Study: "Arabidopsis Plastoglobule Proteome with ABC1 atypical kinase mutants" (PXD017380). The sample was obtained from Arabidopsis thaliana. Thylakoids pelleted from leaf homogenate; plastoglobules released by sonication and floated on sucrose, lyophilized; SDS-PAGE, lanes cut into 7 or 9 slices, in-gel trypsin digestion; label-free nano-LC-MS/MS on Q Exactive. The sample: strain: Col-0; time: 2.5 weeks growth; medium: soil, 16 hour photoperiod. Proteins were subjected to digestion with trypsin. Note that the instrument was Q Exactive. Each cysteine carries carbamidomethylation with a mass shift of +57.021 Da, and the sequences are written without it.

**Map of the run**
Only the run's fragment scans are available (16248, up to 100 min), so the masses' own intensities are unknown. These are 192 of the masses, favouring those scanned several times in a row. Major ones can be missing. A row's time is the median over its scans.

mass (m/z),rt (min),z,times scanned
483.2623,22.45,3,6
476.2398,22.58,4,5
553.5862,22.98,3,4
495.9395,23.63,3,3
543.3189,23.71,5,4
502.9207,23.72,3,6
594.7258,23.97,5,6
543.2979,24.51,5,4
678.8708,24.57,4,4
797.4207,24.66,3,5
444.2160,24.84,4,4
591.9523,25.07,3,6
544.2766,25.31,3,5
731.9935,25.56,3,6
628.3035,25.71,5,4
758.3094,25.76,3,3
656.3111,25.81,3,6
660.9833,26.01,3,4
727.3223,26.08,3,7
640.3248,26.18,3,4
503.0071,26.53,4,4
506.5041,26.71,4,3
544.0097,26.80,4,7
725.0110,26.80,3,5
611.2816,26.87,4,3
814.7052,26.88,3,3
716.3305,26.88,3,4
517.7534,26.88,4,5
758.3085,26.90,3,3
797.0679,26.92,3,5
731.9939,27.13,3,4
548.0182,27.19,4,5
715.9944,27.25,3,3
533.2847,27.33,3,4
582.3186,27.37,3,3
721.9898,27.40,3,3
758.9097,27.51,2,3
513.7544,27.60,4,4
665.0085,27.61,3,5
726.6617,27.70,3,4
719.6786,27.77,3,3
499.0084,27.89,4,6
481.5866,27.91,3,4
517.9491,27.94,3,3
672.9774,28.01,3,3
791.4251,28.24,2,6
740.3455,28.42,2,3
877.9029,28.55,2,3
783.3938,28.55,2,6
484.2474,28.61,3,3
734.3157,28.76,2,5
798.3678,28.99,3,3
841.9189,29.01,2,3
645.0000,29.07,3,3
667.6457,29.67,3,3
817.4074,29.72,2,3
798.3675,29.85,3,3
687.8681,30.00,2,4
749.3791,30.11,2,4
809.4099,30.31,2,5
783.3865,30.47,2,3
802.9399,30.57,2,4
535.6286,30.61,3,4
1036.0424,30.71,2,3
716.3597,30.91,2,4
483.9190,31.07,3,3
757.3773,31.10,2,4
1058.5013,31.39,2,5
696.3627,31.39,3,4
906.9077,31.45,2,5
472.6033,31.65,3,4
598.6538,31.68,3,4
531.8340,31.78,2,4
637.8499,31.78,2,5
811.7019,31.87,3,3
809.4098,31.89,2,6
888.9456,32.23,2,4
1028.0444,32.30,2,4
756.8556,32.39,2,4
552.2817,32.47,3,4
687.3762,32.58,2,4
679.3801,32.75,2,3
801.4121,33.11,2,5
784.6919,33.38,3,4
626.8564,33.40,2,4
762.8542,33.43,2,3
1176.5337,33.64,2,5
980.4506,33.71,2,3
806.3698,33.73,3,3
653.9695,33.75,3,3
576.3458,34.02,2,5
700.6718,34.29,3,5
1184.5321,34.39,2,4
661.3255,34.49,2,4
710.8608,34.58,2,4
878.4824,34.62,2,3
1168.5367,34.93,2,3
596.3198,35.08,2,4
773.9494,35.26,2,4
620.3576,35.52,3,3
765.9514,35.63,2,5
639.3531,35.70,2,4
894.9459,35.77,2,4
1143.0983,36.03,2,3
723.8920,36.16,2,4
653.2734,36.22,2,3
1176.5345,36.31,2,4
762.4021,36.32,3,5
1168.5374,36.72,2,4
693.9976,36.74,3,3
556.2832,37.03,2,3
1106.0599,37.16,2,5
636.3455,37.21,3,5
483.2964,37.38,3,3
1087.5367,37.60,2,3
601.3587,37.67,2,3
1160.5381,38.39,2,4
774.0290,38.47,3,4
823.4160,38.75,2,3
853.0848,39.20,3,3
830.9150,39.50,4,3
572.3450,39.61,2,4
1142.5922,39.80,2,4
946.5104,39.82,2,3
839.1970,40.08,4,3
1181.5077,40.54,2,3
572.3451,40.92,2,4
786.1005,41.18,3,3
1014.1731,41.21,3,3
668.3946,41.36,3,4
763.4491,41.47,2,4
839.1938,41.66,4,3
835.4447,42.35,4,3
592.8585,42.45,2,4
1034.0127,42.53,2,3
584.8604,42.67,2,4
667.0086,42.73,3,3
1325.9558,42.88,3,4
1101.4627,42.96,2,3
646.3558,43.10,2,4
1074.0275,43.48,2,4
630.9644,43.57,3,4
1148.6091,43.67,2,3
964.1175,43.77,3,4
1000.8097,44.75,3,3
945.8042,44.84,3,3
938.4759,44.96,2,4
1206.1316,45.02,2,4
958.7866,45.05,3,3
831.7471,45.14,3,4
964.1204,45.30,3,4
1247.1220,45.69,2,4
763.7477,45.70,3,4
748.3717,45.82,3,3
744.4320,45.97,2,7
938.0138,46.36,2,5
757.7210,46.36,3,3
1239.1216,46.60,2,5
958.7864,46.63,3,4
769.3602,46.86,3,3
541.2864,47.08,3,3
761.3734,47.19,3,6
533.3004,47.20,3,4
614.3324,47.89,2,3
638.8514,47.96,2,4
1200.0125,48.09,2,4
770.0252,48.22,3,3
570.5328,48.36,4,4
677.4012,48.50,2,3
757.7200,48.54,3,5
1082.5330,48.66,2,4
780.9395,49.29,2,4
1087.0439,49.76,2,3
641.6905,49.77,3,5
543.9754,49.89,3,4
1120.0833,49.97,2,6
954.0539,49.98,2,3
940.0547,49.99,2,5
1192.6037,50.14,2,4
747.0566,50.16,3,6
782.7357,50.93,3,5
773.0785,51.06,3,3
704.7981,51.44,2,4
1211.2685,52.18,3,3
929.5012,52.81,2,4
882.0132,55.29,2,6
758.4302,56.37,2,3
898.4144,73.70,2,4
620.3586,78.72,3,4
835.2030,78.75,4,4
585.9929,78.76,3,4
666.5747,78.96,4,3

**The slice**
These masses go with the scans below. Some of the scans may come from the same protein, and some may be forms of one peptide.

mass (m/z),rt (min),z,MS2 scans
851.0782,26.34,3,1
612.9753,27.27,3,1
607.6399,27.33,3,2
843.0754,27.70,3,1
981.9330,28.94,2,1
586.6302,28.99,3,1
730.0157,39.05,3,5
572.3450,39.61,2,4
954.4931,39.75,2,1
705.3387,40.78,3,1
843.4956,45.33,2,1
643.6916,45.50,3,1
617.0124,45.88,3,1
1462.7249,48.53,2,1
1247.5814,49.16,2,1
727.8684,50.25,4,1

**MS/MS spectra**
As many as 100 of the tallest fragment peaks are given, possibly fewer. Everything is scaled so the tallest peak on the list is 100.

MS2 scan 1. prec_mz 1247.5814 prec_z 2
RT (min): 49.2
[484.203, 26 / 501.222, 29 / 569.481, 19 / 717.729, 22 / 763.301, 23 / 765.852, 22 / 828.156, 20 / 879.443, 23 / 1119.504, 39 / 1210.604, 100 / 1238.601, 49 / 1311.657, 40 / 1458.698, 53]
Best match: QWWFGGGTDFTPAYIFEEDVK at M+1
Estimated confidence: 90%
Alternative assignments: none
Protein: Coproporphyrinogen-III oxidase 1, chloroplastic (CPX1, Q9LR75) (or a close relative)
Ion assignments:
mz,ion
484.20,b3-NH3
501.22,b3
879.44,y7
1210.60,y10
1311.66,y11
1458.70,y12

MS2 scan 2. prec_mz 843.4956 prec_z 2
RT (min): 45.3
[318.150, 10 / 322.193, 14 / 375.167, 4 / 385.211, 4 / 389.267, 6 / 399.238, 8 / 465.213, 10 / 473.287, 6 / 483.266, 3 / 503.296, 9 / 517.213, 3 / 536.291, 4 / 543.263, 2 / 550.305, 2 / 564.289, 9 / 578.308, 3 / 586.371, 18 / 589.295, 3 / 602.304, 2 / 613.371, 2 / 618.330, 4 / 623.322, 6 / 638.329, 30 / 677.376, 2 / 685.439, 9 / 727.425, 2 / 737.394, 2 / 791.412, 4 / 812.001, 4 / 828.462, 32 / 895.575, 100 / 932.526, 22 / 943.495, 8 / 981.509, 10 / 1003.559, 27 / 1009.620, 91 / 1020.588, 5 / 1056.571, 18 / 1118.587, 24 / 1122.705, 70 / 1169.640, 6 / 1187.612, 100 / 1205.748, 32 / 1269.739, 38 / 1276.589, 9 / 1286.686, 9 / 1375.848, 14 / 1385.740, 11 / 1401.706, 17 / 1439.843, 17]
Best match: VFGLM[Oxidation]INPLVLQGIR
Estimated confidence: 99%
Alternative assignments: none
Protein: Pyruvate, phosphate dikinase regulatory protein 1, chloroplastic (RP1, O49562)
Ion assignments:
mz,ion
318.15,int. GLM[Oxidation]
399.24,b4-H2O
473.29,y4
536.29,a5
564.29,b5
586.37,y5
613.37,b6-CH4SO
677.38,b6
685.44,y6
791.41,b7
895.58,y8
1009.62,y9
1122.71,y10
1205.75,y11-CH4SO
1269.74,y11
1375.85,y13-CH4SO
1439.84,y13
Likely co-fragmented peptide: NWDTILDPLDQSLR, charge 2, m/z 843.43; its peaks: y4 503.30, y7 828.46, y8 943.50, y9 1056.57, y12 1385.74

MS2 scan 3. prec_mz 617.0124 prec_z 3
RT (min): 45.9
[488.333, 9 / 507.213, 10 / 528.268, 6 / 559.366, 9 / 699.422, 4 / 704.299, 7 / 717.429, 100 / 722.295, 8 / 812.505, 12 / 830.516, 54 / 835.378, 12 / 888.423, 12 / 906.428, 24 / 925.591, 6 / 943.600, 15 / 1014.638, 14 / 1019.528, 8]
Best match: SQYLDDIAILTGATVIR
Estimated confidence: 90%
Alternative assignments: none
Protein: Chaperonin 60 subunit beta 1, chloroplastic (CPN60B1, P21240) (or a close relative)
Ion assignments:
mz,ion
507.21,int. YLDD
559.37,y5
699.42,y7-H2O
704.30,b6-H2O
717.43,y7
812.51,y8-H2O
830.52,y8
888.42,b8-H2O
906.43,b8
925.59,y9-H2O
943.60,y9
1014.64,y10

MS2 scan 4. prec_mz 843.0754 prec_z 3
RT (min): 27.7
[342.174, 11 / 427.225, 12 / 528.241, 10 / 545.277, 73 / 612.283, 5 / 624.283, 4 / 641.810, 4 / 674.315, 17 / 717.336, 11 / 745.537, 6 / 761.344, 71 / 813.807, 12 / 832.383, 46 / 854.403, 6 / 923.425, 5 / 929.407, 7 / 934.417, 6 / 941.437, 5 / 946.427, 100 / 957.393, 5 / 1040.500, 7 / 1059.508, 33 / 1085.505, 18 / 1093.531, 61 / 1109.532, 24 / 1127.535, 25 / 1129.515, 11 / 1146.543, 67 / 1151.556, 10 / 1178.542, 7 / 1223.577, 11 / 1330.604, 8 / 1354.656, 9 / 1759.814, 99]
Best match: NLNPNSKPAGSDSVSLNASEPGSER
Estimated confidence: 90%
Alternative assignments: none
Protein: Pyruvate, phosphate dikinase regulatory protein 1, chloroplastic (RP1, O49562)
Ion assignments:
mz,ion
342.17,b3
528.24,y5-NH3
545.28,y5
641.81,b13++
674.32,y6
761.34,y7
832.38,y8
929.41,y9-NH3
946.43,y9
1040.50,b21++
1059.51,y10
1093.53,y22++
1129.52,y11-NH3
1146.54,y11
1178.54,b12-NH3
1759.81,y18

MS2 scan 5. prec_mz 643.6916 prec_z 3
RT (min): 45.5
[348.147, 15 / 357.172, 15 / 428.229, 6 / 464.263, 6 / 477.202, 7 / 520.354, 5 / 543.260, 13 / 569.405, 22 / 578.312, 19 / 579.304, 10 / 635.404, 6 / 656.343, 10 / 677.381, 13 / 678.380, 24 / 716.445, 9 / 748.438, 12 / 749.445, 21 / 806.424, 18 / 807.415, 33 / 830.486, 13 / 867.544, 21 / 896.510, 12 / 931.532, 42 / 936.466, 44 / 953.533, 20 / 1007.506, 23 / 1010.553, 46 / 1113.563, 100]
Best match: DIQWLQTITNM[Oxidation]PILVK
Estimated confidence: 90%
Alternative assignments: none
Protein: (S)-2-hydroxy-acid oxidase (AT9943_LOCUS11023, A0A7G2EKV9)
Ion assignments:
mz,ion
428.23,int. IQW
543.26,b4
569.41,y5
656.34,b5
716.45,y6
830.49,y7
931.53,y8

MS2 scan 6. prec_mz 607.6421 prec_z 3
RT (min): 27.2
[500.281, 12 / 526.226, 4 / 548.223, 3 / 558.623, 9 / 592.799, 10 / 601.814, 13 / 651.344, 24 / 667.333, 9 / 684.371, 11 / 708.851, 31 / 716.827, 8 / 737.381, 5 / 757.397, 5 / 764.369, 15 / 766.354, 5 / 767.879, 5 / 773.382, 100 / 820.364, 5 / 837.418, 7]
Best match: FKEDVW[Oxidation]SRPGGGGGISR
Estimated confidence: 20%
Alternative assignments: FKEDVWSRP[Oxidation]GGGGGISR (prob. 15%)
The fragments leave the site open.
Protein: Coproporphyrinogen-III oxidase 1, chloroplastic (CPX1, Q9LR75) (or a close relative), if the peptide is right
Ion assignments under the best match:
mz,ion
558.62,y16+++
592.80,y12-H2O++
601.81,y12++
651.34,y13++
708.85,y14++
757.40,y9
764.37,y15-H2O++
773.38,y15++
837.42,y16++

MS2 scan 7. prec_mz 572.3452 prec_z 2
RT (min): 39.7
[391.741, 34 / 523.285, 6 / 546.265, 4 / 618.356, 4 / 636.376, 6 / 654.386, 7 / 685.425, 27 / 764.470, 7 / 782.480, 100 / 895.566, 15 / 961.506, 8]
Best match: FTLPPNLTLK
Estimated confidence: 90%
Alternative assignments: none
Protein: (S)-2-hydroxy-acid oxidase (AT9943_LOCUS11023, A0A7G2EKV9) (or a close relative)
Ion assignments:
mz,ion
391.74,y7++
523.29,int. PPNLT
636.38,int. PPNLTL
685.43,y6
764.47,y7-H2O
782.48,y7
895.57,y8

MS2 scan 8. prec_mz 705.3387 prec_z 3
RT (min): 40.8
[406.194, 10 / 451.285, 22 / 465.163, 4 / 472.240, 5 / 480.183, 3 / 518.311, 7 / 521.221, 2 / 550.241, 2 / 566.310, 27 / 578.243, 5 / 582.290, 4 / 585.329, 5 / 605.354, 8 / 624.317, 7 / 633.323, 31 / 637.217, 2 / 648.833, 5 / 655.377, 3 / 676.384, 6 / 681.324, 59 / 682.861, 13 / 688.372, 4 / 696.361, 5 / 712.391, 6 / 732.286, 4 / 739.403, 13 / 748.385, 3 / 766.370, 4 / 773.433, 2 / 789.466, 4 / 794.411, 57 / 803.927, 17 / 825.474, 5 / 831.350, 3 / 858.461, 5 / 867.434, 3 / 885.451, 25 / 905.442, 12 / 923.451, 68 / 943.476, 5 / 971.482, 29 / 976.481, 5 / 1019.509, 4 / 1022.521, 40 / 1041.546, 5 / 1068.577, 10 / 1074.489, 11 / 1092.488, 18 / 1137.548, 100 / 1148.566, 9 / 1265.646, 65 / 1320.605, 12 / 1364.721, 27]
Best match: GDGDYELVKDVEIDDYLR
Estimated confidence: 99%
Alternative assignments: none
Protein: Malate dehydrogenase [NADP], chloroplastic (At5g58330, Q8H1E2)
Ion assignments:
mz,ion
465.16,int. GDYE
472.24,int. KDVE
624.32,y10-H2O++
633.32,y10++
637.22,b6
681.32,y5
682.86,y11++
732.29,b7-H2O
739.40,y12++
794.41,y6
803.93,y13++
831.35,b8-H2O
885.45,y14++
905.44,y7-H2O
923.45,y7
971.48,y16++
1022.52,y8
1074.49,b10-H2O
1092.49,b10
1137.55,y9
1265.65,y10
1320.61,b12
1364.72,y11

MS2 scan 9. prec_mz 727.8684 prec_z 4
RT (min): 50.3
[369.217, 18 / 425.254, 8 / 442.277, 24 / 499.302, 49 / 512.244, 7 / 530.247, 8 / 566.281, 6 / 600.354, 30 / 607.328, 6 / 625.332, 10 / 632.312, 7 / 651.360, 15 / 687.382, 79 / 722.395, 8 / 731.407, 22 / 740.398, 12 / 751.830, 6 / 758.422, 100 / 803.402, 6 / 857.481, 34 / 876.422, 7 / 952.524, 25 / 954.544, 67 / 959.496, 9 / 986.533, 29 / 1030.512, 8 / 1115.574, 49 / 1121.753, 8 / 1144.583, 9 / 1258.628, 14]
Best match: AASAAGTIMTLSSWATSSVEEVASTGPGIR
Estimated confidence: 90%
Alternative assignments: none
Protein: (S)-2-hydroxy-acid oxidase (AT9943_LOCUS11023, A0A7G2EKV9) (or a close relative)
Ion assignments:
mz,ion
425.25,y4-NH3
442.28,y4
499.30,y5
512.24,b7-H2O
530.25,b7
600.35,y6
625.33,b8-H2O
687.38,y7
740.40,y8-H2O
758.42,y8
857.48,y9
986.53,y10
1115.57,y11
1144.58,b13-H2O

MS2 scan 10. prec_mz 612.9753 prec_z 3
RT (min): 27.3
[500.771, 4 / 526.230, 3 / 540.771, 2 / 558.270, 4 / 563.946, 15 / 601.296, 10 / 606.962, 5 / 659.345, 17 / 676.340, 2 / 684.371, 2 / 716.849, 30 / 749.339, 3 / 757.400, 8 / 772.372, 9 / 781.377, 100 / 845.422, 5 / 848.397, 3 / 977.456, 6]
Best match: FKEDVW[Dioxidation]SRPGGGGGISR
Estimated confidence: 40%
Alternative assignments: none
Protein: Coproporphyrinogen-III oxidase 1, chloroplastic (CPX1, Q9LR75) (or a close relative), if the peptide is right
Ion assignments:
mz,ion
500.77,y11++
601.30,b5-H2O
659.35,y13++
716.85,y14++
757.40,y9
772.37,y15-H2O++
781.38,y15++
845.42,y16++

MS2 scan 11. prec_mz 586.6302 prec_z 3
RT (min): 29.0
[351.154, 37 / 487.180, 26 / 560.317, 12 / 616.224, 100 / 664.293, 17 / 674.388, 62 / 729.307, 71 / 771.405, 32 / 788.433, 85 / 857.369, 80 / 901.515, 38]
Best match: AHM[Oxidation]MEIQINGGTIAQK
Estimated confidence: 55%
Alternative assignments: AHMM[Oxidation]EIQINGGTIAQK (prob. 35%)
The fragments leave the site open.
Protein: Large ribosomal subunit protein uL3z (ARP1, P17094)
Ion assignments under the best match:
mz,ion
487.18,b4
616.22,b5
674.39,y7
729.31,b6
771.41,y8-NH3
788.43,y8
857.37,b7
901.52,y9

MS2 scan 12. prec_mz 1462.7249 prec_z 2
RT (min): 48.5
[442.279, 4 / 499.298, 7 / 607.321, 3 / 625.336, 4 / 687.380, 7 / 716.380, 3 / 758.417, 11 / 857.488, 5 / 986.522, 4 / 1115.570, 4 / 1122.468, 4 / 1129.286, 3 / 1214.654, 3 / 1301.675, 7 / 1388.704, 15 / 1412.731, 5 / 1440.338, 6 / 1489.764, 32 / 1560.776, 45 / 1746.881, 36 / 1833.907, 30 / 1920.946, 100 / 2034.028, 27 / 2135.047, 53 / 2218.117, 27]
Against scan 9, the neutral mass is about 15.99 Da heavier. Recurring here: that scan's y4, y5, y7, y8, y9, y10 and y11.
Best match: AASAAGTIM[Oxidation]TLSSWATSSVEEVASTGPGIR
Estimated confidence: 99%
Alternative assignments: none
Protein: (S)-2-hydroxy-acid oxidase (AT9943_LOCUS11023, A0A7G2EKV9) (or a close relative)
Ion assignments:
mz,ion
442.28,y4
499.30,y5
625.34,b8-H2O
687.38,y7
758.42,y8
857.49,y9
986.52,y10
1115.57,y11
1214.65,y12
1301.68,y13
1388.70,y14
1489.76,y15
1560.78,y16
1746.88,y17
1833.91,y18
1920.95,y19
2034.03,y20
2135.05,y21
2218.12,y22-CH4SO

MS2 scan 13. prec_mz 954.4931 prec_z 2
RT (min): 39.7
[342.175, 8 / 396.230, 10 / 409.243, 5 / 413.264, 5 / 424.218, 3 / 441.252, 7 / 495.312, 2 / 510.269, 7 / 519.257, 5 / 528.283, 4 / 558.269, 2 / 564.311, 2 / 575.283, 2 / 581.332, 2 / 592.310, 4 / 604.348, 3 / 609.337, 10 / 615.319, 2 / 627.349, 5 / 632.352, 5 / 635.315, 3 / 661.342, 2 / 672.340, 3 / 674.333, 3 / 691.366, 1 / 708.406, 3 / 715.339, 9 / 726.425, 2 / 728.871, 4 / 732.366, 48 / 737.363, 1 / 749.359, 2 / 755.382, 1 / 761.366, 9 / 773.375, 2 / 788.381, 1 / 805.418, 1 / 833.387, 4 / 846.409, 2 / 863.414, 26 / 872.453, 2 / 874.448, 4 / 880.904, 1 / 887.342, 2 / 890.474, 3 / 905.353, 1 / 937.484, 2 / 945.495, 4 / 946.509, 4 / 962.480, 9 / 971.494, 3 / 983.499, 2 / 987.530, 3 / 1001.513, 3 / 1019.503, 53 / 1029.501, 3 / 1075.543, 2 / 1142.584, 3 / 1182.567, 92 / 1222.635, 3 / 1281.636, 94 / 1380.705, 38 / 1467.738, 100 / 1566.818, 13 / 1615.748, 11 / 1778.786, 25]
Best match: AGVNVSVVYGVMPPEAYR
Estimated confidence: 99%
Alternative assignments: none
Protein: Coproporphyrinogen-III oxidase 1, chloroplastic (CPX1, Q9LR75)
Ion assignments:
mz,ion
342.18,b4
424.22,b5-NH3
441.25,b5
510.27,b6-H2O
528.28,b6
609.34,b7-H2O
627.35,b7
635.32,y5
708.41,b8-H2O
715.34,y6-NH3
726.43,b8
732.37,y6
863.41,y7
872.45,b9-NH3
890.47,y16++
945.50,prec-H2O++
946.51,b10
962.48,y8
1019.50,y9
1182.57,y10
1281.64,y11
1380.71,y12
1467.74,y13
1566.82,y14

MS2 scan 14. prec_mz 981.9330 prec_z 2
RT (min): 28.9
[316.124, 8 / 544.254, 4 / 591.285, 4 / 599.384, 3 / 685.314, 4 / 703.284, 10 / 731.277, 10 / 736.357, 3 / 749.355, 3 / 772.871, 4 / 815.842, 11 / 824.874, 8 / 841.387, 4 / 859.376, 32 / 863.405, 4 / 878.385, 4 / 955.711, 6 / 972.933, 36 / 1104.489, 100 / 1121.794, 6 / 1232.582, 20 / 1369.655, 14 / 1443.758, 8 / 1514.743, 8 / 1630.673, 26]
Best match: WEYDHKPEEGTEEWK
Estimated confidence: 99%
Alternative assignments: none
Protein: Coproporphyrinogen-III oxidase 1, chloroplastic (CPX1, Q9LR75)
Ion assignments:
mz,ion
316.12,b2
544.25,int. YDHK
591.29,y4
685.31,y11++
703.28,a5
731.28,b5
749.36,y6
815.84,b13++
859.38,b6
878.39,y7
972.93,prec-H2O++
1104.49,y9
1232.58,y10
1369.66,y11
1630.67,b13

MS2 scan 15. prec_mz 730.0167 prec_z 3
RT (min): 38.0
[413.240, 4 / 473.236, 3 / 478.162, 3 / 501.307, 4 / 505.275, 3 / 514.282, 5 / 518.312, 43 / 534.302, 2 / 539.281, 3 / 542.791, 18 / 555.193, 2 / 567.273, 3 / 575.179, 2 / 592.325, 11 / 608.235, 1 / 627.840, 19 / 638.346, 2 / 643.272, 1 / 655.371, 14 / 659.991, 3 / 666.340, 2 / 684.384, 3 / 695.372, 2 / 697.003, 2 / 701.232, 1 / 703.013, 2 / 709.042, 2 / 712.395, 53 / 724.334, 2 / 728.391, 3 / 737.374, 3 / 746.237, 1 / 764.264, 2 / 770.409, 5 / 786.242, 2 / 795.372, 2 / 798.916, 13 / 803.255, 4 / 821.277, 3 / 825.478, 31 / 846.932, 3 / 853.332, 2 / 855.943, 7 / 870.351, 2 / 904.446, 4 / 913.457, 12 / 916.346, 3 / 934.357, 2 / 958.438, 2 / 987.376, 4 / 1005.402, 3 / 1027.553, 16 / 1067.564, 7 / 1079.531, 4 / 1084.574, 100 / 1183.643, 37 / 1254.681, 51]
Best match: no confident match

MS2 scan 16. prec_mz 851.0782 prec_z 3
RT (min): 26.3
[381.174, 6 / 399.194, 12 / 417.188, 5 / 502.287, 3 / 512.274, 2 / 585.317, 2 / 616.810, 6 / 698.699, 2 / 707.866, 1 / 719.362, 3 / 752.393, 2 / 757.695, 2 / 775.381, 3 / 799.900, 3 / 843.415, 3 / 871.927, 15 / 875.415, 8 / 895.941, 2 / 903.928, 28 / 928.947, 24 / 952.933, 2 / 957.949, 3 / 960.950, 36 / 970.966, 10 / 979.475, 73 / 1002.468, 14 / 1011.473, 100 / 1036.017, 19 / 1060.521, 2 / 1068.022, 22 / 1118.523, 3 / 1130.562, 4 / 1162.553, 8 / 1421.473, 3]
Best match: LDSTITNGSNNTTGPM[Oxidation]RPIESSSR
Estimated confidence: 90%
Alternative assignments: none
Protein: Pyruvate, phosphate dikinase regulatory protein 1, chloroplastic (RP1, O49562)
Ion assignments:
mz,ion
512.27,b5-H2O
616.81,y11++
843.42,y16-CH4SO++
871.93,y17-CH4SO++
875.42,y16++
903.93,y17++
928.95,y18-CH4SO++
960.95,y18++
979.48,y19-CH4SO++
1002.47,y19-H2O++
1011.47,y19++
1036.02,y20-CH4SO++
1060.52,y9-H2O
1068.02,y20++

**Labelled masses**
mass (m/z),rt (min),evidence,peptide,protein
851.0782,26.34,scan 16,LDSTITNGSNNTTGPM[Oxidation]RPIESSSR,RP1
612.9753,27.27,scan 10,FKEDVW[Dioxidation]SRPGGGGGISR (only a guess),"CPX1 (or a close relative), if the peptide is right"
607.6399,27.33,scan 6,FKEDVW[Oxidation]SRPGGGGGISR (only a guess),"CPX1 (or a close relative), if the peptide is right"
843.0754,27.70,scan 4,NLNPNSKPAGSDSVSLNASEPGSER,RP1
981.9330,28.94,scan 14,WEYDHKPEEGTEEWK,CPX1
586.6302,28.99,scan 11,AHM[Oxidation]MEIQINGGTIAQK (site uncertain),ARP1
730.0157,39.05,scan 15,unknown,-
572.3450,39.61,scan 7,FTLPPNLTLK,(S)-2-hydroxy-acid oxidase (A0A7G2EKV9) (or a close relative)
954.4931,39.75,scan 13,AGVNVSVVYGVMPPEAYR,CPX1
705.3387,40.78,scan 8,GDGDYELVKDVEIDDYLR,At5g58330
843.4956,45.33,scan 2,VFGLM[Oxidation]INPLVLQGIR,RP1
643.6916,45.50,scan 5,DIQWLQTITNM[Oxidation]PILVK,(S)-2-hydroxy-acid oxidase (A0A7G2EKV9)
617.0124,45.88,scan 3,SQYLDDIAILTGATVIR,CPN60B1 (or a close relative)
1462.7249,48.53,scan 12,AASAAGTIM[Oxidation]TLSSWATSSVEEVASTGPGIR,(S)-2-hydroxy-acid oxidase (A0A7G2EKV9) (or a close relative)
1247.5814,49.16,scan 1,QWWFGGGTDFTPAYIFEEDVK at M+1,CPX1 (or a close relative)
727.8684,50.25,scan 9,AASAAGTIMTLSSWATSSVEEVASTGPGIR,(S)-2-hydroxy-acid oxidase (A0A7G2EKV9) (or a close relative)

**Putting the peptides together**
- Scans 1, 13 and 14: 3 peptides of Coproporphyrinogen-III oxidase 1, chloroplastic (CPX1, Q9LR75). These scans cover residues 135-152, 208-228 and 360-374 of its 386 residues. 1 of the peptides could also come from a close relative. Scans 6 and 10 may belong here too.
- Scans 2, 4 and 16: 3 peptides of Pyruvate, phosphate dikinase regulatory protein 1, chloroplastic (RP1, O49562). These scans cover residues 19-43, 67-90 and 312-326 of its 403 residues.
- Scans 5, 7, 9 and 12: 3 peptides of (S)-2-hydroxy-acid oxidase (AT9943_LOCUS11023, A0A7G2EKV9). These scans cover residues 95-124, 172-181 and 215-230 of its 744 residues. 2 of the peptides could also come from a close relative.